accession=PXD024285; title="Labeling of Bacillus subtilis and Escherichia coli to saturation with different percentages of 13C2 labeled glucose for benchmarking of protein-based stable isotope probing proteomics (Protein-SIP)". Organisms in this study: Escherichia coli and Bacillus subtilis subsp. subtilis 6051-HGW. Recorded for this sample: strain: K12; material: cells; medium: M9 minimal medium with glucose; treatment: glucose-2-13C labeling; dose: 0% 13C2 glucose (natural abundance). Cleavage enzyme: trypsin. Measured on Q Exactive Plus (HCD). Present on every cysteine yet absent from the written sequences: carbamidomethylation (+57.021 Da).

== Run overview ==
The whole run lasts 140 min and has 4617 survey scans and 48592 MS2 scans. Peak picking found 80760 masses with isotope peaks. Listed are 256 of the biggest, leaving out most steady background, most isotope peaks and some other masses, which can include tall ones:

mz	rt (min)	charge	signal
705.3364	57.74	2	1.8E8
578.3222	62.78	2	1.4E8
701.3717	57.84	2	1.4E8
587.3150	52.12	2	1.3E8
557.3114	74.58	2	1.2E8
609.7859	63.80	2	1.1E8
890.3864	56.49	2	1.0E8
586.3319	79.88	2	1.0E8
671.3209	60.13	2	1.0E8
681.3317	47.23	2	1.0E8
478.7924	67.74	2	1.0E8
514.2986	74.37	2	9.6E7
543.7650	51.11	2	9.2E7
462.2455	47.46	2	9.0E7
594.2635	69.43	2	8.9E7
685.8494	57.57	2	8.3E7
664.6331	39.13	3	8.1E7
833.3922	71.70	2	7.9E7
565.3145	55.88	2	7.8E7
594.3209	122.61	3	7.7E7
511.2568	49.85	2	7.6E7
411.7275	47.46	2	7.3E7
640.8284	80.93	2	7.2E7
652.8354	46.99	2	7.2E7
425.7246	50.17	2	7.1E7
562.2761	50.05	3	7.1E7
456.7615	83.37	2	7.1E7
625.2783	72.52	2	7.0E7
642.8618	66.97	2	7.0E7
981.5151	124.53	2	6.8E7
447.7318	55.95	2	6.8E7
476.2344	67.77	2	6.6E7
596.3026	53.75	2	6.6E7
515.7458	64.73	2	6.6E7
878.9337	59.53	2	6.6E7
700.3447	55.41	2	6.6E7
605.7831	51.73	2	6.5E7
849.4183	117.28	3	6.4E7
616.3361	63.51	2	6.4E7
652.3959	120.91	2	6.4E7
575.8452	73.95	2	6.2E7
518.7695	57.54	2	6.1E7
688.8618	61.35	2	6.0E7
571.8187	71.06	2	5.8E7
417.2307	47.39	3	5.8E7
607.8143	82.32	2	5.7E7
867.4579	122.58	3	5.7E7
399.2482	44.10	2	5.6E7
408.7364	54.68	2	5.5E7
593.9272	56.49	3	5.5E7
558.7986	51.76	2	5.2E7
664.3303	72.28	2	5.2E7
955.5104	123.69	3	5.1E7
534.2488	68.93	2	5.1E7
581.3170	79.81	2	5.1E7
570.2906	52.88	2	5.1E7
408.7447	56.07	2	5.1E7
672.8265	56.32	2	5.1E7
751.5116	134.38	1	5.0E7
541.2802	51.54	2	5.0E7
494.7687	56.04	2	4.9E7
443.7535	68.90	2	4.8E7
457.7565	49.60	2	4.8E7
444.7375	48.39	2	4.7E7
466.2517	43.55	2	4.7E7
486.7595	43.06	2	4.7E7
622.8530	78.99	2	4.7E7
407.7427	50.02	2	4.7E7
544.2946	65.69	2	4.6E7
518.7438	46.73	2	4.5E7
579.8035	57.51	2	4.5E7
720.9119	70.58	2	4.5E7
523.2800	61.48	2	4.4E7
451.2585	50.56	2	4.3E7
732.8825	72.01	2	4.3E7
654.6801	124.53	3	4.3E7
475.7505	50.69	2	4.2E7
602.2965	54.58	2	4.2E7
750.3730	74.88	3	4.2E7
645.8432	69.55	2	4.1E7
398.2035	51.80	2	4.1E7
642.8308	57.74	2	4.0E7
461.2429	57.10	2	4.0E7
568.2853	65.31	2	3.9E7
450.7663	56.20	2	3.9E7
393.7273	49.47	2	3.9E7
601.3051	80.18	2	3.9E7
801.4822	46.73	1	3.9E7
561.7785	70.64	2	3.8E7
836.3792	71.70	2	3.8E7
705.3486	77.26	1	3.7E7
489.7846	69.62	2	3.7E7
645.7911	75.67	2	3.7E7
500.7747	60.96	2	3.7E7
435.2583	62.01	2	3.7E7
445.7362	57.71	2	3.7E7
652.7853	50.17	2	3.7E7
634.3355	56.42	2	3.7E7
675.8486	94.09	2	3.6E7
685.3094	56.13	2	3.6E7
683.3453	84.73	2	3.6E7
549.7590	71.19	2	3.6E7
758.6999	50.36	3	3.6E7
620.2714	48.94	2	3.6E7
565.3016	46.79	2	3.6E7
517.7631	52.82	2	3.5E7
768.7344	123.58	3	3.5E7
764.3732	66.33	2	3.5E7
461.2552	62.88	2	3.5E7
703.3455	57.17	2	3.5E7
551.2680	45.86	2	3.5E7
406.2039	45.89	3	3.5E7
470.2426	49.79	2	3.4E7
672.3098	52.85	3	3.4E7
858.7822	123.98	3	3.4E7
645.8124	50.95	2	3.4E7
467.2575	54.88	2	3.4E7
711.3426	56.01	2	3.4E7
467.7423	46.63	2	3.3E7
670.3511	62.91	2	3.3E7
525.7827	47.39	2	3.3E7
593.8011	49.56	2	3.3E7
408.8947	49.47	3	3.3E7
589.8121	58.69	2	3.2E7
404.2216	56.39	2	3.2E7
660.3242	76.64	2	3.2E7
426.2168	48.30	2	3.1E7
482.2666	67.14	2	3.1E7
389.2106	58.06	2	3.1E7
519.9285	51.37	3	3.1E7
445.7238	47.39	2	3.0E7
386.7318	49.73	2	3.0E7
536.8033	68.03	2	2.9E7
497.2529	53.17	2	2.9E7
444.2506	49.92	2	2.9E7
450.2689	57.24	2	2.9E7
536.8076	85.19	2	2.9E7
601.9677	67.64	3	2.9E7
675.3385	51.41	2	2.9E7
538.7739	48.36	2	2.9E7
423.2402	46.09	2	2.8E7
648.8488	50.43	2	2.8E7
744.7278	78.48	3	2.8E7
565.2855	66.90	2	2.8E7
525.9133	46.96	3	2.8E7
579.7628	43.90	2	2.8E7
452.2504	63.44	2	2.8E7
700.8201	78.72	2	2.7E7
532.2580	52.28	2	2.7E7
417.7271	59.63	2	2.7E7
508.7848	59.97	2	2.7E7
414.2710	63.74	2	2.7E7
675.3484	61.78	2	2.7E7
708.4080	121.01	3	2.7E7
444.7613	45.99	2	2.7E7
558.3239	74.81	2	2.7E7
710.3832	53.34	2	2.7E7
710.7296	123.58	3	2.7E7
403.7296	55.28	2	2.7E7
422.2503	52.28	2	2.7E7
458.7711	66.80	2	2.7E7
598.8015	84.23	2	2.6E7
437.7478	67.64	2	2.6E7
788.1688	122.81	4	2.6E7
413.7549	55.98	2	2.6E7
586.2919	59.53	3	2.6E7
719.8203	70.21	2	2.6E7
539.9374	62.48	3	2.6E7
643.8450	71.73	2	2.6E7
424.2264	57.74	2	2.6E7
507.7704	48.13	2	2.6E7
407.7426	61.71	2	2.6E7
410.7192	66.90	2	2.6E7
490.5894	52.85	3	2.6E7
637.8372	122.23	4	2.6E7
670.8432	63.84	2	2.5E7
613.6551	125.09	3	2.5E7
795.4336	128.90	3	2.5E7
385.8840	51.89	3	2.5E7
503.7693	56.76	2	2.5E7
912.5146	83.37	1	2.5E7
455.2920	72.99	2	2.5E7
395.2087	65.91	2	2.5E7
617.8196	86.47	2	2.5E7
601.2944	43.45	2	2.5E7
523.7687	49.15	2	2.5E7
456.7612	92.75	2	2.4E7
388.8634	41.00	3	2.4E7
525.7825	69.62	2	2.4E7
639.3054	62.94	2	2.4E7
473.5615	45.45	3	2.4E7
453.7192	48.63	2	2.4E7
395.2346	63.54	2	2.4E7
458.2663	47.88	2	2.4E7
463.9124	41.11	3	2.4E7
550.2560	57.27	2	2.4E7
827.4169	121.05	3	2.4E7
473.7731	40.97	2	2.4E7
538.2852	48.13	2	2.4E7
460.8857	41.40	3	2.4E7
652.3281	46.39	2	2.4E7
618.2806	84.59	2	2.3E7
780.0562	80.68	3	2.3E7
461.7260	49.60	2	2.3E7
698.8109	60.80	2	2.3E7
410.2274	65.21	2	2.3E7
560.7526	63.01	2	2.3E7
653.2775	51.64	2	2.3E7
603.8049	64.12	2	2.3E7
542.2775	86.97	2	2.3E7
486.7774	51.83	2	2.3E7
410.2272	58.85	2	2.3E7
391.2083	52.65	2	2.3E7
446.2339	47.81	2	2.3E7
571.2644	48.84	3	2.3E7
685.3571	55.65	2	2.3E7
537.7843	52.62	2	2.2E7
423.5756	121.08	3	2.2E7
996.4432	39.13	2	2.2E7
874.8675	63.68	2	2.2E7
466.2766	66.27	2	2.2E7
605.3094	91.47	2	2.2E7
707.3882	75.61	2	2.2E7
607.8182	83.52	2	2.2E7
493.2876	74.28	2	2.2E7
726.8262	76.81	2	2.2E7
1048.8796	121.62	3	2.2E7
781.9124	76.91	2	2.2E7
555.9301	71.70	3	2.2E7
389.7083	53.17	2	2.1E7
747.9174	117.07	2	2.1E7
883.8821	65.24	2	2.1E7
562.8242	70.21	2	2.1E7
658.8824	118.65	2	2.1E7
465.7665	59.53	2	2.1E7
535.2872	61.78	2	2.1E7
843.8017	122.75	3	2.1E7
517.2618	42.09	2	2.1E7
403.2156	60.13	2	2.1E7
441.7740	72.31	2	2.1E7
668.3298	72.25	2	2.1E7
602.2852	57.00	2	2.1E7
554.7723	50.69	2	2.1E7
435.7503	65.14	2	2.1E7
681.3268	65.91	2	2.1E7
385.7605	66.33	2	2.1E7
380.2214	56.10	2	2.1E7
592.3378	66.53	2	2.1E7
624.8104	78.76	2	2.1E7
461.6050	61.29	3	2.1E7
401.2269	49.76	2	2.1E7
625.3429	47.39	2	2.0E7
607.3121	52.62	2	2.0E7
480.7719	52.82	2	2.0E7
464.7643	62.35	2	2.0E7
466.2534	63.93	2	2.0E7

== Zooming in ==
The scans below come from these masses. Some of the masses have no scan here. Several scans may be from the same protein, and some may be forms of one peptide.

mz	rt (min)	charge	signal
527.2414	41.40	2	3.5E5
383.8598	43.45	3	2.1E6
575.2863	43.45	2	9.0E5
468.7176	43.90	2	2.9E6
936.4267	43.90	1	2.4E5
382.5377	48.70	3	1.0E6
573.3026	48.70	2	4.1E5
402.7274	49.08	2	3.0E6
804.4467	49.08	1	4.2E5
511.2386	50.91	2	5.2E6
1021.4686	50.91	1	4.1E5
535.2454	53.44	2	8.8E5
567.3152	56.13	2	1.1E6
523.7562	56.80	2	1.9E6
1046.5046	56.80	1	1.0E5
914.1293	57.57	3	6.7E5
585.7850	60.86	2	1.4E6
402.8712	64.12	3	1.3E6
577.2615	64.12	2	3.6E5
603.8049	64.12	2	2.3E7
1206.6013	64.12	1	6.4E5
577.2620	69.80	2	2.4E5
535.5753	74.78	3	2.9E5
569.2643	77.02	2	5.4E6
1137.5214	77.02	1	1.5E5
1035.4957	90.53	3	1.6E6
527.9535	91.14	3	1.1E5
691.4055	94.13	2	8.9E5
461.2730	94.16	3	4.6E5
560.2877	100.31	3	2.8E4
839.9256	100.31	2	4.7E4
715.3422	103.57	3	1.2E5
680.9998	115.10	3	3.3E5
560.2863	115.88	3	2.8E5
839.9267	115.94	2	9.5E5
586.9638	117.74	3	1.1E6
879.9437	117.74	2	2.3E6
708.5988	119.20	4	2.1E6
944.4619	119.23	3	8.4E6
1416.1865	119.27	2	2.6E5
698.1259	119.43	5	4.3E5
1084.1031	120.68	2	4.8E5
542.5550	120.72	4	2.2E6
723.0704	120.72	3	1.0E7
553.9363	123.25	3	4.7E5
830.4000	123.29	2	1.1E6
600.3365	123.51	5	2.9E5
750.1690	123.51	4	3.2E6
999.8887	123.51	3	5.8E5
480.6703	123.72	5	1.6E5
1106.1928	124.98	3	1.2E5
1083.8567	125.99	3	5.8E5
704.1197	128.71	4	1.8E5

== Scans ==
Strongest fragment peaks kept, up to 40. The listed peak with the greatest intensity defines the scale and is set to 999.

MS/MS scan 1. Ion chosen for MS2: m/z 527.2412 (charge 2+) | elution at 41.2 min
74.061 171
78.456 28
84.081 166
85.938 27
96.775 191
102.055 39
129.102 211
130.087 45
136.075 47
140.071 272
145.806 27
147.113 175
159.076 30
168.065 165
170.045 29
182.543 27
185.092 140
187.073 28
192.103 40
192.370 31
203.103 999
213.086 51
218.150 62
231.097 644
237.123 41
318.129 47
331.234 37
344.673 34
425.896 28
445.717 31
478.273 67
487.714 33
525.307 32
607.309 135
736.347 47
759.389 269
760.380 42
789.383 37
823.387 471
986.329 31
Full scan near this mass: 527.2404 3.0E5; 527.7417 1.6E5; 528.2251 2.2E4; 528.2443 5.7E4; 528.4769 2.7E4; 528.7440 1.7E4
Call: TESEEM[Oxidation]LAK (secure, 99%)
Source protein: Pyruvate kinase I (pykF, P0AD62)
Matched peaks:
m/z 147.113: y1
m/z 218.150: y2
m/z 331.234: y3
m/z 478.273: y4
m/z 607.309: y5
m/z 736.347: y6
m/z 823.387: y7
m/z 231.097: b2
m/z 318.129: b3
m/z 129.102: y1-H2O
m/z 130.087: y1-NH3
m/z 759.389: y7-CH4SO
m/z 213.086: b2-H2O
m/z 74.061: a1
m/z 203.103: a2
m/z 84.081: imm. K-NH3
m/z 102.055: imm. E

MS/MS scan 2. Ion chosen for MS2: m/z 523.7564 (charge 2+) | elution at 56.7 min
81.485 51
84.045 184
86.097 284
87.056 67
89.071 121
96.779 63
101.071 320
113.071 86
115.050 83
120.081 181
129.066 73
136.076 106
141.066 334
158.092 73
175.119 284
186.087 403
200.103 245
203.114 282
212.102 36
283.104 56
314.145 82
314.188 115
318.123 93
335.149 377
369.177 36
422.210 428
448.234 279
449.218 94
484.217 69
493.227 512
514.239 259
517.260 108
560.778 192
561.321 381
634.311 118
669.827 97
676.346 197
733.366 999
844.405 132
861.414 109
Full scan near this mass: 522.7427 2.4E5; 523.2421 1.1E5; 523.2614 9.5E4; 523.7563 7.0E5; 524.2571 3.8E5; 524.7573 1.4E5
Call: GGAQGDLLCR (secure, 99%)
Source protein: Chaperone protein DnaJ (dnaJ, P08622)
Matched peaks:
m/z 175.119: y1
m/z 335.149: y2
m/z 448.234: y3
m/z 561.321: y4
m/z 676.346: y5
m/z 733.366: y6
m/z 115.050: b2
m/z 186.087: b3
m/z 314.145: b4
m/z 318.123: y2-NH3
m/z 844.405: y7-NH3
m/z 422.210: y7-H2O^2
m/z 87.056: a2
m/z 158.092: a3
m/z 129.066: int(GA)
m/z 200.103: int(AQ)
m/z 84.045: imm. Q-NH3
m/z 86.097: imm. L/I
m/z 101.071: imm. Q

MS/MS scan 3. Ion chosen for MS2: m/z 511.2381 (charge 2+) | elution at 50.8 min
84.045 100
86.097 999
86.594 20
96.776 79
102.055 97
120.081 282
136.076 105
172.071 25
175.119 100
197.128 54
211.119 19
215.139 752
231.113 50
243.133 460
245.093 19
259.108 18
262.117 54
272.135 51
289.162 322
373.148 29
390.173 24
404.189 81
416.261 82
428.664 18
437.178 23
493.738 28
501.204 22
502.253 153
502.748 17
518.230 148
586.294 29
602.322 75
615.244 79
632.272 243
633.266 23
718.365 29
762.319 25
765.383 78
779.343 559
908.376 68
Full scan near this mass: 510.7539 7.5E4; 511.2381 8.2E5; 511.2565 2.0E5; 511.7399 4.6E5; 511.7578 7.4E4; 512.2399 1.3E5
Call: LEFNNDNR (secure, 99%)
Source protein: Pyruvate kinase I (pykF, P0AD62)
Matched peaks:
m/z 175.119: y1
m/z 289.162: y2
m/z 404.189: y3
m/z 518.230: y4
m/z 632.272: y5
m/z 779.343: y6
m/z 390.173: y6^2
m/z 908.376: y7
m/z 243.133: b2
m/z 272.135: y2-NH3
m/z 501.204: y4-NH3
m/z 615.244: y5-NH3
m/z 762.319: y6-NH3
m/z 215.139: a2
m/z 262.117: int(FN)
m/z 84.045: imm. E-H2O
m/z 86.097: imm. L/I
m/z 102.055: imm. E
m/z 120.081: imm. F

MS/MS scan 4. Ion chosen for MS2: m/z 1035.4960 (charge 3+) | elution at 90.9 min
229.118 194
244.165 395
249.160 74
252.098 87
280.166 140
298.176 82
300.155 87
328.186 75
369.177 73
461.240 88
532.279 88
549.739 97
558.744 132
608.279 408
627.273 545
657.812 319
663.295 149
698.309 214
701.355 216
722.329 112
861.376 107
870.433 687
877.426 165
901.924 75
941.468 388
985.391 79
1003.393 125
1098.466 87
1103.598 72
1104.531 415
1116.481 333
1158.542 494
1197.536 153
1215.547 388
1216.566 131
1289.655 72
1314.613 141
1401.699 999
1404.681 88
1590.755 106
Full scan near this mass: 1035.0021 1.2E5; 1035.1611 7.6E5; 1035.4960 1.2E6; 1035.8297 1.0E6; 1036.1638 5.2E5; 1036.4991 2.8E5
Call: unidentified

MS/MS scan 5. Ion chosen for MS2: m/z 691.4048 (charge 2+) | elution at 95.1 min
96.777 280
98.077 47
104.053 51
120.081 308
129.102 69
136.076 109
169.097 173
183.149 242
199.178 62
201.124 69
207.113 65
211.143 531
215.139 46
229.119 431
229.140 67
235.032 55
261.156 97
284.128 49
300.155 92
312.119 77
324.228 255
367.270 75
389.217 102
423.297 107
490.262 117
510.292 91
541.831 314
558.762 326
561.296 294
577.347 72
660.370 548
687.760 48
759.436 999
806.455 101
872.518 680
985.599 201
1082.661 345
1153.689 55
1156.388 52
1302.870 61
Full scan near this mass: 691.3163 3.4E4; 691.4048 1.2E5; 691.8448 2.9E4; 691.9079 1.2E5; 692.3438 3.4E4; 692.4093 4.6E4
Call: LDAPLIVVATQGGK (secure, 99%)
Source protein: Pyruvate kinase I (pykF, P0AD62)
Matched peaks:
m/z 261.156: y3
m/z 389.217: y4
m/z 490.262: y5
m/z 561.296: y6
m/z 660.370: y7
m/z 759.436: y8
m/z 872.518: y9
m/z 985.599: y10
m/z 1082.661: y11
m/z 541.831: y11^2
m/z 1153.689: y12
m/z 577.347: y12^2
m/z 229.119: b2
m/z 300.155: b3
m/z 510.292: b5
m/z 129.102: y1-H2O
m/z 201.124: a2
m/z 169.097: int(AP)
m/z 183.149: int(PL-CO)
m/z 211.143: int(PL)
m/z 324.228: int(PLI)
m/z 423.297: int(PLIV)

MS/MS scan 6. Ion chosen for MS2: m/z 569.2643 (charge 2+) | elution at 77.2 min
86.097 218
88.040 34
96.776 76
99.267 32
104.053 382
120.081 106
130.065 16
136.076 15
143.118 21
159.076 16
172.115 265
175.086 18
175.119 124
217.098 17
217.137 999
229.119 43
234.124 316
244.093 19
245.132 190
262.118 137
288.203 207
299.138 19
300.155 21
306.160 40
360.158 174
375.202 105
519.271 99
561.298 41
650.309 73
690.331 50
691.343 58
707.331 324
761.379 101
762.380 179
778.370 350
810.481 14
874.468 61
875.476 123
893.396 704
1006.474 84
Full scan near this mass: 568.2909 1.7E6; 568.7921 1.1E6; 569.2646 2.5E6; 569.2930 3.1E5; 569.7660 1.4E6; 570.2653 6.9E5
Call: MLDAGMNVMR (secure, 99%)
Source protein: Pyruvate kinase I (pykF, P0AD62)
Matched peaks:
m/z 175.119: y1
m/z 306.160: y2
m/z 519.271: y4
m/z 650.309: y5
m/z 707.331: y6
m/z 778.370: y7
m/z 893.396: y8
m/z 1006.474: y9
m/z 245.132: b2
m/z 360.158: b3
m/z 217.137: a2
m/z 229.119: int(LD)
m/z 244.093: int(DAG)
m/z 300.155: int(LDA)
m/z 86.097: imm. L/I
m/z 88.040: imm. D
m/z 104.053: imm. M

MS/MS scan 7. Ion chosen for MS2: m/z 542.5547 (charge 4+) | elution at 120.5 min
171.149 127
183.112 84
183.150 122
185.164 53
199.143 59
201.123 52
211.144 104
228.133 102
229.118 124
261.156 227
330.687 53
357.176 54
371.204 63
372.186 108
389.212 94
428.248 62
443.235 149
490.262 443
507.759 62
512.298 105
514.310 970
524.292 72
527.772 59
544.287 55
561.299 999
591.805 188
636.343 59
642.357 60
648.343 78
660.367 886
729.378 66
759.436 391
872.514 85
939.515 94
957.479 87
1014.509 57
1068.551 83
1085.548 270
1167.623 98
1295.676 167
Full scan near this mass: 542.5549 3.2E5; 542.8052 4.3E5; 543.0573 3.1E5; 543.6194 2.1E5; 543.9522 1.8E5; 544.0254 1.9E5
Relative to scan 5, this peptide measures about 785.39 Da heavier. Recurring here: scan 5's y3, y4, y5, y6, y7, y8 and y9. Moved by the same mass: that scan's b2 to 1014.509 (b10 here), b3 to 1085.548 (b11 here), b5 to 1295.676 (b13 here).
Call: GAVETAEKLDAPLIVVATQGGK (secure, 99%)
Source protein: Pyruvate kinase I (pykF, P0AD62)
Matched peaks:
m/z 261.156: y3
m/z 389.212: y4
m/z 490.262: y5
m/z 561.299: y6
m/z 660.367: y7
m/z 330.687: y7^2
m/z 759.436: y8
m/z 872.514: y9
m/z 228.133: b3
m/z 357.176: b4
m/z 1014.509: b10
m/z 507.759: b10^2
m/z 1085.548: b11
m/z 591.805: b12^2
m/z 1295.676: b13
m/z 648.343: b13^2
m/z 371.204: y4-H2O
m/z 372.186: y4-NH3
m/z 642.357: y7-H2O
m/z 428.248: y9-NH3^2
m/z 171.149: int(VV-CO)
m/z 183.150: int(PL-CO)
m/z 199.143: int(VV)
m/z 201.123: int(VE-CO)
m/z 211.144: int(PL)
m/z 229.118: int(VE)

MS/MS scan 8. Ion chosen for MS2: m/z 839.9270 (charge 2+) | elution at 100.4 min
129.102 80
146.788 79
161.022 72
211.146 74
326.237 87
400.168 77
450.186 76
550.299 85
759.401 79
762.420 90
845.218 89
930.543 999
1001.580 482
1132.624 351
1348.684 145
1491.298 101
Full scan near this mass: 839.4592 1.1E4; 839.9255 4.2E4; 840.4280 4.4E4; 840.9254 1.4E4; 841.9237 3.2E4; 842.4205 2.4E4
Call: ATGTSEMAPALVAAFGGK (probable, 90%)
Source protein: PTS system glucose-specific EIICB component (ptsG, P69788)
Matched peaks:
m/z 550.299: y6
m/z 930.543: y10
m/z 1001.580: y11
m/z 1132.624: y12
m/z 1348.684: y14
m/z 129.102: y1-H2O

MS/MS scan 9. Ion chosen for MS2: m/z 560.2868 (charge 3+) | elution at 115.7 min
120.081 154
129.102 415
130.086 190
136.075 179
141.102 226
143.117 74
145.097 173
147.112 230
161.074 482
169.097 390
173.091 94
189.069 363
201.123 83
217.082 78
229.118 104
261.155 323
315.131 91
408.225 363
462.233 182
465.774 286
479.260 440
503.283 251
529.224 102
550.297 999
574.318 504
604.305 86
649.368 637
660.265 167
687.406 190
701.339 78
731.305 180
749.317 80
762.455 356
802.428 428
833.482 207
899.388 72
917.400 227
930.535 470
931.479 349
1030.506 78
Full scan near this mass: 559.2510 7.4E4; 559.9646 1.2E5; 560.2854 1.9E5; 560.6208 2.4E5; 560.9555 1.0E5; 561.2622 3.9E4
Call: ATGTSEMAPALVAAFGGK (secure, 99%)
Source protein: PTS system glucose-specific EIICB component (ptsG, P69788)
Matched peaks:
m/z 147.112: y1
m/z 261.155: y3
m/z 408.225: y4
m/z 479.260: y5
m/z 550.297: y6
m/z 649.368: y7
m/z 762.455: y8
m/z 833.482: y9
m/z 930.535: y10
m/z 465.774: y10^2
m/z 173.091: b2
m/z 749.317: b8
m/z 917.400: b10
m/z 129.102: y1-H2O
m/z 130.086: y1-NH3
m/z 462.233: y5-NH3
m/z 529.224: b6-H2O
m/z 660.265: b7-H2O
m/z 731.305: b8-H2O
m/z 899.388: b10-H2O
m/z 145.097: a2
m/z 141.102: int(AP-CO)
m/z 169.097: int(AP)
m/z 217.082: int(SE)
m/z 120.081: imm. F

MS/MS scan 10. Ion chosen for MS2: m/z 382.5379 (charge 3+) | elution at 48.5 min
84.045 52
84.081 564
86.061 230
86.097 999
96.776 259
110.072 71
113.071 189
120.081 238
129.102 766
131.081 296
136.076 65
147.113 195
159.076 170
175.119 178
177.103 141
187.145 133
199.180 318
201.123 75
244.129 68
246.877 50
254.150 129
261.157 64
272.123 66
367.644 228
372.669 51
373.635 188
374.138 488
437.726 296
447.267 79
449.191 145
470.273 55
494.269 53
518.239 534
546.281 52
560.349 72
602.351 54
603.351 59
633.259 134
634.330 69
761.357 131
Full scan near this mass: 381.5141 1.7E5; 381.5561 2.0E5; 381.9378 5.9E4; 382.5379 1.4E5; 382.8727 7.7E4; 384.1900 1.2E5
Call: GTLIKDPCNK (secure, 99%)
Source protein: Chaperone protein DnaJ (dnaJ, P08622)
Matched peaks:
m/z 147.113: y1
m/z 261.157: y2
m/z 131.081: y2^2
m/z 518.239: y4
m/z 761.357: y6
m/z 437.726: y7^2
m/z 494.269: y8^2
m/z 159.076: b2
m/z 129.102: y1-H2O
m/z 244.129: y2-NH3
m/z 372.669: y6-NH3^2
m/z 254.150: b3-H2O
m/z 84.081: imm. K-NH3
m/z 86.097: imm. L/I

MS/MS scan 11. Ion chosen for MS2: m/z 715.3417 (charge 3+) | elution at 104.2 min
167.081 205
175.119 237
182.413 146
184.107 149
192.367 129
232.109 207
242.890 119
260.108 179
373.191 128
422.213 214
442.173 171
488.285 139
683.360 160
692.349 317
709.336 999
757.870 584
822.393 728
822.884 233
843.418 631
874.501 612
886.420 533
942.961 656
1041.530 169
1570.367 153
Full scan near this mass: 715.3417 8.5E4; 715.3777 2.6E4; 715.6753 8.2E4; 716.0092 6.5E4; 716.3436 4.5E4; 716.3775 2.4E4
Call: QMLQEMGREPTPEELAER (secure, 99%)
Source protein: RNA polymerase sigma factor RpoD (rpoD, P00579)
Matched peaks:
m/z 175.119: y1
m/z 488.285: y4
m/z 843.418: y7
m/z 422.213: y7^2
m/z 1041.530: y9
m/z 692.349: y12^2
m/z 757.870: y13^2
m/z 822.393: y14^2
m/z 886.420: y15^2
m/z 942.961: y16^2
m/z 260.108: b2
m/z 373.191: b3
m/z 232.109: a2
m/z 709.336: parent-H2O^3

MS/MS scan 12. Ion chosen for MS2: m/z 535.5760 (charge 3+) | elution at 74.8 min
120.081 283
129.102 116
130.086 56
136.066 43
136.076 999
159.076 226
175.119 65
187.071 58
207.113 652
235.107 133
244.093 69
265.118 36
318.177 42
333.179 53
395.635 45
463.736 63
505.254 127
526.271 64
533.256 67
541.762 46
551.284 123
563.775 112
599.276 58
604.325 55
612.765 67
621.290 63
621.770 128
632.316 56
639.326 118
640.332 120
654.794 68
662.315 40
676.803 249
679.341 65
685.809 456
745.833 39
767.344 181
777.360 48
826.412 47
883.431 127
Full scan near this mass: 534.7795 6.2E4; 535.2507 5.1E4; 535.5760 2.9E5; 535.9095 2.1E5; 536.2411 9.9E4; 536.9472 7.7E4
Call: AYEDAETVTGVINGK with a calcium ion in place of two protons (+37.947 Da) (unlocalised) (outside chance, 30%)
Source protein: Small ribosomal subunit protein bS1 (rpsA, P0AG69), if the peptide is right
Matched peaks:
m/z 318.177: y3
m/z 563.775: y11^2
m/z 621.290: y12^2
m/z 685.809: y13^2
m/z 767.344: y14^2
m/z 235.107: b2
m/z 129.102: y1-H2O
m/z 130.086: y1-NH3
m/z 612.765: y12-NH3^2
m/z 676.803: y13-H2O^2
m/z 207.113: a2
m/z 159.076: int(TG)
m/z 187.071: int(DA)
m/z 136.076: imm. Y

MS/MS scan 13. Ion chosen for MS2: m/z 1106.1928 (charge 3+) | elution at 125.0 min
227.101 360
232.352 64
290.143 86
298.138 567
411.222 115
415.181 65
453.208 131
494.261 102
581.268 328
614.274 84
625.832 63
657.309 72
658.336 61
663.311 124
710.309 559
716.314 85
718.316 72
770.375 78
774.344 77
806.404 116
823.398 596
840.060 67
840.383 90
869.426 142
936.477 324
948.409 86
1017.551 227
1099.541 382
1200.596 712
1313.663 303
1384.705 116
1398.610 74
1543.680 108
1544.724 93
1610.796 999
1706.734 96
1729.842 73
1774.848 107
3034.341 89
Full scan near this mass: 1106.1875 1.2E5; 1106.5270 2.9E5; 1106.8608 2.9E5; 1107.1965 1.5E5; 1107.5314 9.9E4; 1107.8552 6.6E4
Call: IEDGINQVQCSVAEYPEAITYLLEQYDR (secure, 99%)
Source protein: RNA polymerase sigma factor RpoD (rpoD, P00579)
Matched peaks:
m/z 290.143: y2
m/z 453.208: y3
m/z 581.268: y4
m/z 710.309: y5
m/z 823.398: y6
m/z 936.477: y7
m/z 1099.541: y8
m/z 1200.596: y9
m/z 1313.663: y10
m/z 1384.705: y11
m/z 1610.796: y13
m/z 415.181: b4
m/z 770.375: b7
m/z 869.426: b8
m/z 1543.680: b14
m/z 227.101: int(PE)
m/z 298.138: int(PEA)
m/z 411.222: int(PEAI)

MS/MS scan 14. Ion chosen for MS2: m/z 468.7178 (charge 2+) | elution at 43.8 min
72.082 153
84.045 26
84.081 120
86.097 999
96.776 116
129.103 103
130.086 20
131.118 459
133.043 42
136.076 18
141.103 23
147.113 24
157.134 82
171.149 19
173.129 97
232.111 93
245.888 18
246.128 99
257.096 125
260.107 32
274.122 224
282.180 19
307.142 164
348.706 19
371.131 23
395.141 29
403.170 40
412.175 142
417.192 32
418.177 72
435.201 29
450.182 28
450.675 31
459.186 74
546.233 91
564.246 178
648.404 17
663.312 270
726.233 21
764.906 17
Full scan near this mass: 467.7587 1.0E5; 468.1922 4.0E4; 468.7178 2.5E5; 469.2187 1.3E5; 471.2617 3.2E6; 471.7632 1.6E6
Call: LCVEQCK (secure, 99%)
Source protein: RNA polymerase sigma factor RpoD (rpoD, P00579)
Matched peaks:
m/z 147.113: y1
m/z 307.142: y2
m/z 435.201: y3
m/z 564.246: y4
m/z 663.312: y5
m/z 412.175: y6^2
m/z 274.122: b2
m/z 129.103: y1-H2O
m/z 130.086: y1-NH3
m/z 417.192: y3-H2O
m/z 418.177: y3-NH3
m/z 546.233: y4-H2O
m/z 403.170: y6-H2O^2
m/z 246.128: a2
m/z 232.111: int(CV-CO)
m/z 260.107: int(CV)
m/z 72.082: imm. V
m/z 84.045: imm. E-H2O
m/z 84.081: imm. K-NH3
m/z 86.097: imm. L/I
m/z 133.043: imm. C(cam)

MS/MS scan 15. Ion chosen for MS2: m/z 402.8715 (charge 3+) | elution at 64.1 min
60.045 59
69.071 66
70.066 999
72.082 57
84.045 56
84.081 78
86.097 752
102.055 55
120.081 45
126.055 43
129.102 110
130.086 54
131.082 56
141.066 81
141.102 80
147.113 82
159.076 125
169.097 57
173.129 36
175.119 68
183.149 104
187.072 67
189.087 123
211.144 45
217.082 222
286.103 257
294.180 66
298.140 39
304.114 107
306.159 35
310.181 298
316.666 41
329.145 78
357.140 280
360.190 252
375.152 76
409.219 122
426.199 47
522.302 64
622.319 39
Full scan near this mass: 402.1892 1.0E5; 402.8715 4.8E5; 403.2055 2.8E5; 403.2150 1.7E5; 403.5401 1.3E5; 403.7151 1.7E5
Call: SESAIPAEQFK (secure, 99%)
Source protein: Small ribosomal subunit protein bS1 (rpsA, P0AG69)
Matched peaks:
m/z 147.113: y1
m/z 294.180: y2
m/z 622.319: y5
m/z 360.190: y6^2
m/z 217.082: b2
m/z 304.114: b3
m/z 375.152: b4
m/z 129.102: y1-H2O
m/z 130.086: y1-NH3
m/z 286.103: b3-H2O
m/z 357.140: b4-H2O
m/z 60.045: a1
m/z 189.087: a2
m/z 131.082: int(SA-CO)
m/z 141.066: int(SA-H2O)
m/z 141.102: int(PA-CO)
m/z 159.076: int(SA)
m/z 169.097: int(PA)
m/z 183.149: int(IP-CO)
m/z 211.144: int(IP)
m/z 298.140: int(PAE)
m/z 329.145: int(AEQ)
m/z 426.199: int(PAEQ)
m/z 70.066: imm. P
m/z 84.045: imm. E-H2O
m/z 84.081: imm. K-NH3
m/z 86.097: imm. L/I
m/z 102.055: imm. E
m/z 120.081: imm. F

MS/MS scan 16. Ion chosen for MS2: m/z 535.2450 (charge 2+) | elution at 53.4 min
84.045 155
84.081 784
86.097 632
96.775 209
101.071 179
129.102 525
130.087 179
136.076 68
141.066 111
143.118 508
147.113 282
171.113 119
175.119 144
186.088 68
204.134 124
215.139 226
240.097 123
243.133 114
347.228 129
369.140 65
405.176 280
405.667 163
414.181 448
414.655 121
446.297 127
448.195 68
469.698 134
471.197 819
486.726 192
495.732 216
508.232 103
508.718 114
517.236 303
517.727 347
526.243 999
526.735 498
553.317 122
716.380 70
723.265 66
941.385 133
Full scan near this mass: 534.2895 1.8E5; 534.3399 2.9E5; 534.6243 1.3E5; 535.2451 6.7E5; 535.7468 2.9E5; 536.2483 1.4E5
Call: LEGGNDVSLK, carrying a calcium ion in place of two protons (+37.947 Da) at an undetermined site (uncertain, 40%)
Source protein: Pyruvate kinase I (pykF, P0AD62), if the peptide is right
Matched peaks:
m/z 147.113: y1
m/z 347.228: y3
m/z 446.297: y4
m/z 414.181: y8^2
m/z 243.133: b2
m/z 723.265: b7
m/z 129.102: y1-H2O
m/z 130.087: y1-NH3
m/z 405.176: y8-H2O^2
m/z 405.667: y8-NH3^2
m/z 469.698: y9-H2O^2
m/z 215.139: a2
m/z 526.243: parent-H2O^2
m/z 526.735: parent-NH3^2
m/z 84.045: imm. E-H2O
m/z 84.081: imm. K-NH3
m/z 86.097: imm. L/I

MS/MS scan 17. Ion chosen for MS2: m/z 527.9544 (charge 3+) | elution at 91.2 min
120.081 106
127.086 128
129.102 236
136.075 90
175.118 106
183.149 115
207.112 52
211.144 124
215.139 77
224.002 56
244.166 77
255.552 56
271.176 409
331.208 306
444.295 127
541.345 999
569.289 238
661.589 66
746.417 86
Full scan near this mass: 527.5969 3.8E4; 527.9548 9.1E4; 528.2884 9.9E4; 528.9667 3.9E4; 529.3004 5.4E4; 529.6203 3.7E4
Call: LLQEEEEGLPLVGR (probable, 90%)
Source protein: LexA repressor (lexA, P0A7C4)
Matched peaks:
m/z 175.118: y1
m/z 331.208: y3
m/z 444.295: y4
m/z 541.345: y5
m/z 271.176: y5^2
m/z 183.149: int(LP-CO)
m/z 211.144: int(LP)

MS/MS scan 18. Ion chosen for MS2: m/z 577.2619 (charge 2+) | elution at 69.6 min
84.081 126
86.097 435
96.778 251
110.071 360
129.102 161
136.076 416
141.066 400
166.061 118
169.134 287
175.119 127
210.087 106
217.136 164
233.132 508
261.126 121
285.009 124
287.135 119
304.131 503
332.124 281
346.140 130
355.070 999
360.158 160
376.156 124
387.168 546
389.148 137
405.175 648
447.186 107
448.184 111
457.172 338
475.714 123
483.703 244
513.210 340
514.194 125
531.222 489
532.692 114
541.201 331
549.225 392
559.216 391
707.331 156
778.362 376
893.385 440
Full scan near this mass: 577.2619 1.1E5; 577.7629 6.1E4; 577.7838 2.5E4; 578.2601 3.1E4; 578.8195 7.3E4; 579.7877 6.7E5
Against scan 6, this peptide measures about 16.00 Da heavier. Shared peaks include that scan's y1, y6, y7 and y8. Shifted by that mass: that scan's b2 to 261.126, b3 to 376.156.
Call: M[Oxidation]LDAGMNVMR (probable, 90%)
Source protein: Pyruvate kinase I (pykF, P0AD62)
Matched peaks:
m/z 175.119: y1
m/z 707.331: y6
m/z 778.362: y7
m/z 893.385: y8
m/z 261.126: b2
m/z 376.156: b3
m/z 447.186: b4
m/z 233.132: a2
m/z 86.097: imm. L/I

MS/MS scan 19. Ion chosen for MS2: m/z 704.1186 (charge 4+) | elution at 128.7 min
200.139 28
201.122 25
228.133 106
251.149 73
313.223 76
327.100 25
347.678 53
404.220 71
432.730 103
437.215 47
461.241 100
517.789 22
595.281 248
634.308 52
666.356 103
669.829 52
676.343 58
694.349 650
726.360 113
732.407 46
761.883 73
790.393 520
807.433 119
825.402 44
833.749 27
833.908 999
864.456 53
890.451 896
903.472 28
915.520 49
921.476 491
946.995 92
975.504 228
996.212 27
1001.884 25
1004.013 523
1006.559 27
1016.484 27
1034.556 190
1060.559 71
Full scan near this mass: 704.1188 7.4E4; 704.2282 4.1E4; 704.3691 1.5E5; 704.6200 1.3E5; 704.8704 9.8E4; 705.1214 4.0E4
Call: HLADTGVLGGIISGAIAAYMFNRFYR (secure, 99%)
Source protein: PTS system glucose-specific EIICB component (ptsG, P69788)
Matched peaks:
m/z 634.308: y9^2
m/z 669.829: y10^2
m/z 726.360: y11^2
m/z 761.883: y12^2
m/z 790.393: y13^2
m/z 833.908: y14^2
m/z 890.451: y15^2
m/z 946.995: y16^2
m/z 975.504: y17^2
m/z 1004.013: y18^2
m/z 1060.559: y19^2
m/z 251.149: b2
m/z 437.215: b4
m/z 595.281: b6
m/z 694.349: b7
m/z 347.678: b7^2
m/z 807.433: b8
m/z 404.220: b8^2
m/z 864.456: b9
m/z 432.730: b9^2
m/z 921.476: b10
m/z 461.241: b10^2
m/z 1034.556: b11
m/z 517.789: b11^2
m/z 1016.484: y7-NH3
m/z 825.402: y14-NH3^2
m/z 676.343: b7-H2O
m/z 903.472: b10-H2O
m/z 666.356: a7
m/z 1006.559: a11
m/z 201.122: int(IS)
m/z 228.133: int(LGG)

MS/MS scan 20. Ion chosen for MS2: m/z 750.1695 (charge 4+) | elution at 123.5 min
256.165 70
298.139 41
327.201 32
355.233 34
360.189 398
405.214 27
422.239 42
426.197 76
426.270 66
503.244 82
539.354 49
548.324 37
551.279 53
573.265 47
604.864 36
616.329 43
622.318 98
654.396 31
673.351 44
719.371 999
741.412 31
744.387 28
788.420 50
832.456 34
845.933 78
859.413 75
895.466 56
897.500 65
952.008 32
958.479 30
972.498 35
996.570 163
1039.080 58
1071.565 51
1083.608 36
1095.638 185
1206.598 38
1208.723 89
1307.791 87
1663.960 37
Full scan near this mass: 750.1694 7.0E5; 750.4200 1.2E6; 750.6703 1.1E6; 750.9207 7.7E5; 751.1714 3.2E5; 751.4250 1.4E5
Call: GVVVAIDKDVVLVDAGLKSESAIPAEQFK (secure, 99%)
Source protein: Small ribosomal subunit protein bS1 (rpsA, P0AG69)
Matched peaks:
m/z 422.239: y3
m/z 551.279: y4
m/z 622.318: y5
m/z 719.371: y6
m/z 360.189: y6^2
m/z 832.456: y7
m/z 1206.598: y11
m/z 788.420: y15^2
m/z 845.933: y16^2
m/z 895.466: y17^2
m/z 952.008: y18^2
m/z 256.165: b3
m/z 355.233: b4
m/z 426.270: b5
m/z 539.354: b6
m/z 897.500: b9
m/z 996.570: b10
m/z 1095.638: b11
m/z 548.324: b11^2
m/z 1208.723: b12
m/z 604.864: b12^2
m/z 1307.791: b13
m/z 654.396: b13^2
m/z 1663.960: b17
m/z 1083.608: b22^2
m/z 405.214: y3-NH3
m/z 744.387: y14-NH3^2
m/z 1039.080: b21-H2O^2
m/z 298.139: int(PAE)
m/z 426.197: int(PAEQ)
m/z 573.265: int(PAEQF)

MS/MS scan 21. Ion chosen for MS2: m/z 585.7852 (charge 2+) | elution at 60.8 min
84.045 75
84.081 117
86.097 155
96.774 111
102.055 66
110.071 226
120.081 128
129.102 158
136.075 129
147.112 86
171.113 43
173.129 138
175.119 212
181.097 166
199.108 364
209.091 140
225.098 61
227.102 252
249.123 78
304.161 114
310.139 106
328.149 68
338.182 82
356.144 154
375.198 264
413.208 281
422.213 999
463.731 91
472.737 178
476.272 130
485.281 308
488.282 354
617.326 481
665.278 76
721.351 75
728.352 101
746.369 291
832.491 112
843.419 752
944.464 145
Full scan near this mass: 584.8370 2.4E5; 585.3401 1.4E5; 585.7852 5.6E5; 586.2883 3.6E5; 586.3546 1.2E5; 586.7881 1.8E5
Relative to scan 11, this peptide measures about 973.45 Da lighter. The peaks in common include scan 11's y1, y4, y7 and y7^2.
Call: EPTPEELAER (secure, 99%)
Source protein: RNA polymerase sigma factor RpoD (rpoD, P00579)
Matched peaks:
m/z 175.119: y1
m/z 304.161: y2
m/z 375.198: y3
m/z 488.282: y4
m/z 617.326: y5
m/z 746.369: y6
m/z 843.419: y7
m/z 422.213: y7^2
m/z 944.464: y8
m/z 472.737: y8^2
m/z 227.102: b2
m/z 328.149: b3
m/z 728.352: y6-H2O
m/z 413.208: y7-H2O^2
m/z 463.731: y8-H2O^2
m/z 209.091: b2-H2O
m/z 310.139: b3-H2O
m/z 665.278: b6-H2O
m/z 102.055: a1
m/z 199.108: a2
m/z 356.144: int(PEE)
m/z 84.045: imm. E-H2O
m/z 86.097: imm. L/I

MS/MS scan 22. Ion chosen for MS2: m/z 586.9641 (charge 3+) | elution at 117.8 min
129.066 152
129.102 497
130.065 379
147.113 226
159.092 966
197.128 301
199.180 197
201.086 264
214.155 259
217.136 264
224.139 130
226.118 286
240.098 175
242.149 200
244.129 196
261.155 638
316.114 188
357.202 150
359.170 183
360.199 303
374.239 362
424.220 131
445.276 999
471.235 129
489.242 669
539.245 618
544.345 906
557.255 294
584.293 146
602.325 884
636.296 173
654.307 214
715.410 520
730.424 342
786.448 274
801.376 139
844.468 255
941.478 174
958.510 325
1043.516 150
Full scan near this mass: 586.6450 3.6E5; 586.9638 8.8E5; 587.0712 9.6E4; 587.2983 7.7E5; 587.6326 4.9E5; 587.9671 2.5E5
Call: QLAEDPFNNWVALNK (secure, 99%)
Source protein: Small ribosomal subunit protein bS1 (rpsA, P0AG69)
Matched peaks:
m/z 147.113: y1
m/z 261.155: y2
m/z 374.239: y3
m/z 445.276: y4
m/z 544.345: y5
m/z 730.424: y6
m/z 844.468: y7
m/z 958.510: y8
m/z 242.149: b2
m/z 557.255: b5
m/z 654.307: b6
m/z 801.376: b7
m/z 129.102: y1-H2O
m/z 244.129: y2-NH3
m/z 357.202: y6-NH3^2
m/z 941.478: y8-NH3
m/z 224.139: b2-H2O
m/z 424.220: b4-H2O
m/z 539.245: b5-H2O
m/z 636.296: b6-H2O
m/z 214.155: a2
m/z 201.086: int(AE)
m/z 316.114: int(AED)
m/z 359.170: int(PFN)
m/z 471.235: int(NWVA)
m/z 159.092: imm. W
Probably mixed in: MLQQTIEQALLEQGR/3 at m/z 586.65, with y3 360.199, y4 489.242, y5 602.325, y6 715.410, y7 786.448, b9 1043.516

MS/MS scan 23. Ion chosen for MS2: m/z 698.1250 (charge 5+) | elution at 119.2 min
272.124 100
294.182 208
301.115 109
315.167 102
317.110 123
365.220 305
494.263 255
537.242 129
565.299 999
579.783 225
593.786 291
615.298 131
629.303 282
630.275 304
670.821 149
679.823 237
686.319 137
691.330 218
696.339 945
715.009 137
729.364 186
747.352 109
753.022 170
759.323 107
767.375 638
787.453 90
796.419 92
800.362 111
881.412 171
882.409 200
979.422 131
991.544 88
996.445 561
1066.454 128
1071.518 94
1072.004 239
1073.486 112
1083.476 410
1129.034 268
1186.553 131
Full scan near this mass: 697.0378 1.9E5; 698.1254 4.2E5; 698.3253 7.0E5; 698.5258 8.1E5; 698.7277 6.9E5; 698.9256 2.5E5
Call: none found

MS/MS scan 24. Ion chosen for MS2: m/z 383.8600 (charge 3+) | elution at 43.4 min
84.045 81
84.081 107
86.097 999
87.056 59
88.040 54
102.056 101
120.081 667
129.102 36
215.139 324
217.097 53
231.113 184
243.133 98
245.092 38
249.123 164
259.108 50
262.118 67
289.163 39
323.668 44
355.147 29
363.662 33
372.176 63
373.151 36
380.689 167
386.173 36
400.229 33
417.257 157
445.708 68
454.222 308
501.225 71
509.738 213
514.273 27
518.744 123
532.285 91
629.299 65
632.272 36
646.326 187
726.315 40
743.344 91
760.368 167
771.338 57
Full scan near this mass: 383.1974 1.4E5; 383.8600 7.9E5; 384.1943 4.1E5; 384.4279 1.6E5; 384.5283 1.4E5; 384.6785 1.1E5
Relative to scan 3, the neutral mass is about 128.10 Da heavier. Recurring here: that scan's b2. Moved by the same mass, divided by the ion's charge: that scan's y2 to 417.257 (y3 here), y3 to 532.285 (y4 here), y4 to 646.326 (y5 here), y5 to 760.368 (y6 here), y6^2 to 454.222 (y7^2 here).
Call: LEFNNDNRK (secure, 99%)
Source protein: Pyruvate kinase I (pykF, P0AD62)
Matched peaks:
m/z 417.257: y3
m/z 532.285: y4
m/z 646.326: y5
m/z 323.668: y5^2
m/z 760.368: y6
m/z 380.689: y6^2
m/z 454.222: y7^2
m/z 518.744: y8^2
m/z 243.133: b2
m/z 129.102: y1-H2O
m/z 400.229: y3-NH3
m/z 514.273: y4-H2O
m/z 629.299: y5-NH3
m/z 743.344: y6-NH3
m/z 372.176: y6-NH3^2
m/z 445.708: y7-NH3^2
m/z 509.738: y8-H2O^2
m/z 215.139: a2
m/z 262.118: int(FN)
m/z 84.045: imm. E-H2O
m/z 84.081: imm. K-NH3
m/z 86.097: imm. L/I
m/z 87.056: imm. N
m/z 88.040: imm. D
m/z 102.056: imm. E
m/z 120.081: imm. F

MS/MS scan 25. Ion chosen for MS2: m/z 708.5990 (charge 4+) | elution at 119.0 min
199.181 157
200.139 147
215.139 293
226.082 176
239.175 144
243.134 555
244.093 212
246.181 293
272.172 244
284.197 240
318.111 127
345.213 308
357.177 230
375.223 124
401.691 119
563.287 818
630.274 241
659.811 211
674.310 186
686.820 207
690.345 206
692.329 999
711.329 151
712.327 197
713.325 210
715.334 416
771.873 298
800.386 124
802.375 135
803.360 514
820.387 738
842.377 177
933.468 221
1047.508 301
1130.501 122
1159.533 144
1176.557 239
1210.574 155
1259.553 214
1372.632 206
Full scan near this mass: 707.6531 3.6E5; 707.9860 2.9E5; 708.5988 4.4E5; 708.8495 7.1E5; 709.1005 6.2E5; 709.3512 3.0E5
Call: AVIESENSAERDQLLENLQEGMEVK (probable, 90%)
Source protein: Small ribosomal subunit protein bS1 (rpsA, P0AG69)
Matched peaks:
m/z 246.181: y2
m/z 375.223: y3
m/z 563.287: y5
m/z 692.329: y6
m/z 820.387: y7
m/z 933.468: y8
m/z 1047.508: y9
m/z 1176.557: y10
m/z 284.197: b3
m/z 715.334: b13^2
m/z 771.873: b14^2
m/z 802.375: y7-H2O
m/z 803.360: y7-NH3
m/z 401.691: y7-H2O^2
m/z 1159.533: y10-NH3
m/z 215.139: int(IE-CO)
m/z 226.082: int(EN-H2O)
m/z 243.134: int(IE)
m/z 244.093: int(EN)
m/z 318.111: int(EGM)
m/z 357.177: int(DQL)

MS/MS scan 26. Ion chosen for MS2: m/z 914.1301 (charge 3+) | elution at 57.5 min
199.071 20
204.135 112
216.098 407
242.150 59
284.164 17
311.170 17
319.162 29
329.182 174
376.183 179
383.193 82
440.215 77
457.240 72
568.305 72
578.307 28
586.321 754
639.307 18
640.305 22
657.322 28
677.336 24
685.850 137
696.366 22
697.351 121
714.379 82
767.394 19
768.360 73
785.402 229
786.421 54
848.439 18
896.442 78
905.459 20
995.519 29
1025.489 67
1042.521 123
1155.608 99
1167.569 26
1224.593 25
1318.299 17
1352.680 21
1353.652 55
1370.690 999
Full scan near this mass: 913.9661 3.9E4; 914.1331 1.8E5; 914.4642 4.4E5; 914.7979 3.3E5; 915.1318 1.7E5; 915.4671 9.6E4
Call: none found

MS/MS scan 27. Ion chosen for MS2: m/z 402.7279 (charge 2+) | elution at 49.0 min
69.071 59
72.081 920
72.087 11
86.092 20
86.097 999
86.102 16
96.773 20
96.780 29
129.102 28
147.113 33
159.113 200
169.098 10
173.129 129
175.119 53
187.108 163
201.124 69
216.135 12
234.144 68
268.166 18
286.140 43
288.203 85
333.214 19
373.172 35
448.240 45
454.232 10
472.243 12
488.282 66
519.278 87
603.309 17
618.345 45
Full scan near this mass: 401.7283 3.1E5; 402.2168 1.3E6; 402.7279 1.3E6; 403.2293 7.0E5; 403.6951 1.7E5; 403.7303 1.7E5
Call: VSVADVSK (secure, 99%)
Source protein: PTS system glucose-specific EIICB component (ptsG, P69788)
Matched peaks:
m/z 147.113: y1
m/z 234.144: y2
m/z 333.214: y3
m/z 448.240: y4
m/z 519.278: y5
m/z 618.345: y6
m/z 187.108: b2
m/z 472.243: b5
m/z 129.102: y1-H2O
m/z 216.135: y2-H2O
m/z 169.098: b2-H2O
m/z 268.166: b3-H2O
m/z 454.232: b5-H2O
m/z 159.113: a2
m/z 286.140: int(VAD)
m/z 373.172: int(SVAD)
m/z 72.081: imm. V

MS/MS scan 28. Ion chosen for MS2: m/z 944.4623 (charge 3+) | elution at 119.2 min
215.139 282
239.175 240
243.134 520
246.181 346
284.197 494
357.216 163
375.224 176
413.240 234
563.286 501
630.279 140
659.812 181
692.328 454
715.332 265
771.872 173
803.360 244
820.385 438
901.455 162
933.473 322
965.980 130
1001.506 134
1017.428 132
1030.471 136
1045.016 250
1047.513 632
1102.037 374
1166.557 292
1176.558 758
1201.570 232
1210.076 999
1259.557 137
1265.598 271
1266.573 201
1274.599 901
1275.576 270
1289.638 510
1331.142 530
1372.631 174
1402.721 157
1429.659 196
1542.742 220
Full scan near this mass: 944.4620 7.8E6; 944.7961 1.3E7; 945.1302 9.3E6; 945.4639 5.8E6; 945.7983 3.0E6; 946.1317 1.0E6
The same neutral mass as scan 25, in a different charge state and at about the same time. The peaks in common include that scan's y2, y3, y5, y6, y7, y8, y9 and y10.
Call: AVIESENSAERDQLLENLQEGMEVK (secure, 99%)
Source protein: Small ribosomal subunit protein bS1 (rpsA, P0AG69)
Matched peaks:
m/z 246.181: y2
m/z 375.224: y3
m/z 563.286: y5
m/z 692.328: y6
m/z 820.385: y7
m/z 933.473: y8
m/z 1047.513: y9
m/z 1176.558: y10
m/z 1289.638: y11
m/z 1402.721: y12
m/z 901.455: y15^2
m/z 965.980: y16^2
m/z 1001.506: y17^2
m/z 1045.016: y18^2
m/z 1102.037: y19^2
m/z 1166.557: y20^2
m/z 1210.076: y21^2
m/z 1274.599: y22^2
m/z 1331.142: y23^2
m/z 284.197: b3
m/z 413.240: b4
m/z 1030.471: b10
m/z 1429.659: b13
m/z 715.332: b13^2
m/z 1542.742: b14
m/z 771.872: b14^2
m/z 357.216: y3-H2O
m/z 803.360: y7-NH3
m/z 1201.570: y21-NH3^2
m/z 1265.598: y22-H2O^2
m/z 215.139: int(IE-CO)
m/z 243.134: int(IE)

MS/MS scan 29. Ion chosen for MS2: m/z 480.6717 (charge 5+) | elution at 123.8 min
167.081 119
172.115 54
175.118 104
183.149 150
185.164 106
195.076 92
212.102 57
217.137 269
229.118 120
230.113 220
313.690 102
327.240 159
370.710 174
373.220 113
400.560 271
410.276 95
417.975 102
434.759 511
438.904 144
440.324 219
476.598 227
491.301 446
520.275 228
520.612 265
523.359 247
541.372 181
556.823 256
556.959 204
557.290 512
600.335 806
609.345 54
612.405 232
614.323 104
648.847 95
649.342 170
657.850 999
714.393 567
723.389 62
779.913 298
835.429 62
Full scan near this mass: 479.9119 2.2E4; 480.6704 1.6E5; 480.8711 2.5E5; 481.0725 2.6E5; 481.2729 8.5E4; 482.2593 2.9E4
Call: KVVITATQMLDSMIKNPRPTR (secure, 99%)
Source protein: Pyruvate kinase I (pykF, P0AD62)
Matched peaks:
m/z 175.118: y1
m/z 373.220: y3
m/z 313.690: y5^2
m/z 370.710: y6^2
m/z 434.759: y7^2
m/z 491.301: y8^2
m/z 556.823: y9^2
m/z 600.335: y10^2
m/z 400.560: y10^3
m/z 657.850: y11^2
m/z 438.904: y11^3
m/z 714.393: y12^2
m/z 476.598: y12^3
m/z 779.913: y13^2
m/z 520.275: y13^3
m/z 327.240: b3
m/z 440.324: b4
m/z 541.372: b5
m/z 612.405: b6
m/z 609.345: y5-NH3
m/z 723.389: y6-NH3
m/z 648.847: y11-H2O^2
m/z 649.342: y11-NH3^2
m/z 835.429: y14-NH3^2
m/z 523.359: b5-H2O
m/z 212.102: int(NP)
m/z 229.118: int(LD)
m/z 230.113: int(TQ)
m/z 520.612: y13^3 13C

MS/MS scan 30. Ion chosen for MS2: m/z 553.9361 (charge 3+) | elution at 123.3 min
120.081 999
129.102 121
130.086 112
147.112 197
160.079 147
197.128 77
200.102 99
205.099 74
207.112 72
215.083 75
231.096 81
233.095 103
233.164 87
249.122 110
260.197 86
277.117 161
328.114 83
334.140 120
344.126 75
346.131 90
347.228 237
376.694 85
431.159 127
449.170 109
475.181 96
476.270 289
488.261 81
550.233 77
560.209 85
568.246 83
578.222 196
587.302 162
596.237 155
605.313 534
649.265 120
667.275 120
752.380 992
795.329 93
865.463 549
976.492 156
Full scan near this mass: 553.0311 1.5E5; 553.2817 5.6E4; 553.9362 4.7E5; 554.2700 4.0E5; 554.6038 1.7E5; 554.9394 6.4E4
Call: MTESFAQLFEESLK (secure, 99%)
Source protein: Small ribosomal subunit protein bS1 (rpsA, P0AG69)
Matched peaks:
m/z 147.112: y1
m/z 260.197: y2
m/z 347.228: y3
m/z 476.270: y4
m/z 605.313: y5
m/z 752.380: y6
m/z 376.694: y6^2
m/z 865.463: y7
m/z 233.095: b2
m/z 449.170: b4
m/z 596.237: b5
m/z 667.275: b6
m/z 795.329: b7
m/z 129.102: y1-H2O
m/z 130.086: y1-NH3
m/z 587.302: y5-H2O
m/z 976.492: y8-NH3
m/z 488.261: y8-H2O^2
m/z 215.083: b2-H2O
m/z 344.126: b3-H2O
m/z 431.159: b4-H2O
m/z 578.222: b5-H2O
m/z 649.265: b6-H2O
m/z 205.099: a2
m/z 334.140: a3
m/z 568.246: a5
m/z 200.102: int(AQ)
m/z 231.096: int(TE)
m/z 249.122: int(FE-CO)
m/z 277.117: int(FE)
m/z 120.081: imm. F

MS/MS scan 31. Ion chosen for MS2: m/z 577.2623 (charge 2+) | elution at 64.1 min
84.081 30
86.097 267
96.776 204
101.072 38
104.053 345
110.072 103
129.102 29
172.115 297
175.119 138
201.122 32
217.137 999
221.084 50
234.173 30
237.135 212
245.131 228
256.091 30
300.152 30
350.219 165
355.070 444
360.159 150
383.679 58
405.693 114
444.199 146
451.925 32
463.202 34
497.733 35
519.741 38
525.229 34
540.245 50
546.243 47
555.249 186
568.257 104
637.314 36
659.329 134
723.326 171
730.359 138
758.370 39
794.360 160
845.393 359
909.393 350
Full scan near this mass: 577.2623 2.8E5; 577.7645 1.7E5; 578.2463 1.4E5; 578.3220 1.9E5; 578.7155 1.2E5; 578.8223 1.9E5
Compared with scan 6, the neutral mass is about 16.00 Da heavier. The peaks in common include scan 6's b2, b3 and y1. Moved by the same mass: that scan's y6 to 723.326, y7 to 794.360, y8 to 909.393.
Call: MLDAGM[Oxidation]NVMR (uncertain, 60%); or MLDAGMNVM[Oxidation]R (outside chance, 30%)
Source protein: Pyruvate kinase I (pykF, P0AD62)
Matched peaks under the best match:
m/z 175.119: y1
m/z 723.326: y6
m/z 794.360: y7
m/z 909.393: y8
m/z 245.131: b2
m/z 360.159: b3
m/z 659.329: y6-CH4SO
m/z 845.393: y8-CH4SO
m/z 217.137: a2
m/z 568.257: parent-H2O^2
m/z 86.097: imm. L/I
m/z 104.053: imm. M

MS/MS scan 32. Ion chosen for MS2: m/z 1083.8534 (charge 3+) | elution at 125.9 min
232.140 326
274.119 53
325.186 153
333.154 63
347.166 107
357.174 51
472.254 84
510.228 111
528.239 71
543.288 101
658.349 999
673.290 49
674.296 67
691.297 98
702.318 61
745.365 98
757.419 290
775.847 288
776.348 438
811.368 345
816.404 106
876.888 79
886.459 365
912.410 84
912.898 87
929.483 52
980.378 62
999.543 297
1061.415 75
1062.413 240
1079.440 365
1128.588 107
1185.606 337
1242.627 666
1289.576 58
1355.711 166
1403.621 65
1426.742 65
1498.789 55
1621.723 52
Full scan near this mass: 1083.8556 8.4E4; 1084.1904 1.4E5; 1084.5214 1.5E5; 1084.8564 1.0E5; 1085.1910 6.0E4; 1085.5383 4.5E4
Call: EGNNLYCEVPINFAMAALGGEIEVPTLDGR (secure, 99%)
Source protein: Chaperone protein DnaJ (dnaJ, P08622)
Matched peaks:
m/z 232.140: y2
m/z 347.166: y3
m/z 658.349: y6
m/z 757.419: y7
m/z 886.459: y8
m/z 999.543: y9
m/z 1128.588: y10
m/z 1185.606: y11
m/z 1242.627: y12
m/z 1355.711: y13
m/z 1426.742: y14
m/z 528.239: b5
m/z 691.297: b6
m/z 980.378: b8
m/z 1079.440: b9
m/z 1289.576: b11
m/z 1403.621: b12
m/z 1621.723: b14
m/z 543.288: y5-H2O
m/z 510.228: b5-H2O
m/z 673.290: b6-H2O
m/z 1062.413: b9-NH3
m/z 274.119: int(AMA)
m/z 325.186: int(PIN)
m/z 333.154: int(NFA)
m/z 357.174: int(LGGE)
m/z 472.254: int(PINF)

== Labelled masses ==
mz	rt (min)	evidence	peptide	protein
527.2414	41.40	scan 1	TESEEM[Oxidation]LAK	pykF
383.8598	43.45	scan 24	LEFNNDNRK	pykF
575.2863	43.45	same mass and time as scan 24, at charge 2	LEFNNDNRK	pykF
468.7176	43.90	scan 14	LCVEQCK	rpoD
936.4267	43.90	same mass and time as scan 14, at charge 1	LCVEQCK	rpoD
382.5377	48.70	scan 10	GTLIKDPCNK	dnaJ
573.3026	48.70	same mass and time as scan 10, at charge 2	GTLIKDPCNK	dnaJ
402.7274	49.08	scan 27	VSVADVSK	ptsG
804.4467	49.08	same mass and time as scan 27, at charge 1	VSVADVSK	ptsG
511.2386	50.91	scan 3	LEFNNDNR	pykF
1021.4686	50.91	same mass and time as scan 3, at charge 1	LEFNNDNR	pykF
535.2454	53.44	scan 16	LEGGNDVSLK with a calcium ion in place of two protons (+37.947 Da) (unlocalised) (only a guess)	pykF, if the peptide is right
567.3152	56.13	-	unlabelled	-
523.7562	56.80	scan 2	GGAQGDLLCR	dnaJ
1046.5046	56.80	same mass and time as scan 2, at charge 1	GGAQGDLLCR	dnaJ
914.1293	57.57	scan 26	unlabelled	-
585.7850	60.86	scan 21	EPTPEELAER	rpoD
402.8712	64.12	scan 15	SESAIPAEQFK	rpsA
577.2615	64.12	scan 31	MLDAGM[Oxidation]NVMR (site uncertain)	pykF
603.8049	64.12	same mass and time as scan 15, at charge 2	SESAIPAEQFK	rpsA
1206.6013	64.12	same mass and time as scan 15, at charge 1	SESAIPAEQFK	rpsA
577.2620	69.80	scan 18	M[Oxidation]LDAGMNVMR	pykF
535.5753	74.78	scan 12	AYEDAETVTGVINGK plus a calcium ion in place of two protons (+37.947 Da), site not determined (only a guess)	rpsA, if the peptide is right
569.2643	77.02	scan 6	MLDAGMNVMR	pykF
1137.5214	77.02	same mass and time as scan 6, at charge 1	MLDAGMNVMR	pykF
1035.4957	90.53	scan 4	unlabelled	-
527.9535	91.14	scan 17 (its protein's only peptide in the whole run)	LLQEEEEGLPLVGR	lexA (rests on one peptide)
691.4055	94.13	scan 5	LDAPLIVVATQGGK	pykF
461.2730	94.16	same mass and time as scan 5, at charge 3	LDAPLIVVATQGGK	pykF
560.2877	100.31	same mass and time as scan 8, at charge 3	ATGTSEMAPALVAAFGGK	ptsG
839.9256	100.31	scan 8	ATGTSEMAPALVAAFGGK	ptsG
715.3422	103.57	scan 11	QMLQEMGREPTPEELAER	rpoD
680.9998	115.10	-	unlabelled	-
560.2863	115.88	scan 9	ATGTSEMAPALVAAFGGK	ptsG
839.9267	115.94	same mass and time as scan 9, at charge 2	ATGTSEMAPALVAAFGGK	ptsG
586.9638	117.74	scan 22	QLAEDPFNNWVALNK	rpsA
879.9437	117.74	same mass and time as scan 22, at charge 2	QLAEDPFNNWVALNK	rpsA
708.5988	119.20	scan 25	AVIESENSAERDQLLENLQEGMEVK	rpsA
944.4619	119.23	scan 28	AVIESENSAERDQLLENLQEGMEVK	rpsA
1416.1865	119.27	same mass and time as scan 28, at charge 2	AVIESENSAERDQLLENLQEGMEVK	rpsA
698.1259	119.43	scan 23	unlabelled	-
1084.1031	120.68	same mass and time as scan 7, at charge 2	GAVETAEKLDAPLIVVATQGGK	pykF
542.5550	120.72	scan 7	GAVETAEKLDAPLIVVATQGGK	pykF
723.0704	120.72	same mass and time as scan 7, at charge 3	GAVETAEKLDAPLIVVATQGGK	pykF
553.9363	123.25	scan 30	MTESFAQLFEESLK	rpsA
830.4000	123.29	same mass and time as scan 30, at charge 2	MTESFAQLFEESLK	rpsA
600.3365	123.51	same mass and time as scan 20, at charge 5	GVVVAIDKDVVLVDAGLKSESAIPAEQFK	rpsA
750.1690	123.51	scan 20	GVVVAIDKDVVLVDAGLKSESAIPAEQFK	rpsA
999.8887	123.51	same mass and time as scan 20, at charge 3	GVVVAIDKDVVLVDAGLKSESAIPAEQFK	rpsA
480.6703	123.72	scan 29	KVVITATQMLDSMIKNPRPTR	pykF
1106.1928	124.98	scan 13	IEDGINQVQCSVAEYPEAITYLLEQYDR	rpoD
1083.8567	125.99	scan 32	EGNNLYCEVPINFAMAALGGEIEVPTLDGR	dnaJ
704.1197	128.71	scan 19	HLADTGVLGGIISGAIAAYMFNRFYR	ptsG

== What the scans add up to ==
- Scans 1, 3, 5, 6, 7, 18, 24, 29 and 31: 7 peptides of Pyruvate kinase I (pykF, P0AD62). These scans cover residues 14-32, 272-292, 343-351 and 361-382 of its 470 residues. Scan 16 may belong here too.
- Scans 2, 10 and 32: 3 peptides of Chaperone protein DnaJ (dnaJ, P08622). These scans cover residues 190-199, 259-288 and 315-324 of its 376 residues.
- Scans 8, 9, 19 and 27: 3 peptides of PTS system glucose-specific EIICB component (ptsG, P69788). These scans cover residues 112-137, 395-412 and 427-434 of its 477 residues.
- Scans 11, 13, 14 and 21: 4 peptides of RNA polymerase sigma factor RpoD (rpoD, P00579). These scans cover residues 123-150, 290-296 and 469-486 of its 613 residues.
- Scans 15, 20, 22, 25, 28 and 30: 5 peptides of Small ribosomal subunit protein bS1 (rpsA, P0AG69). These scans cover residues 1-14, 26-54, 172-196 and 435-449 of its 557 residues. Scan 12 may belong here too.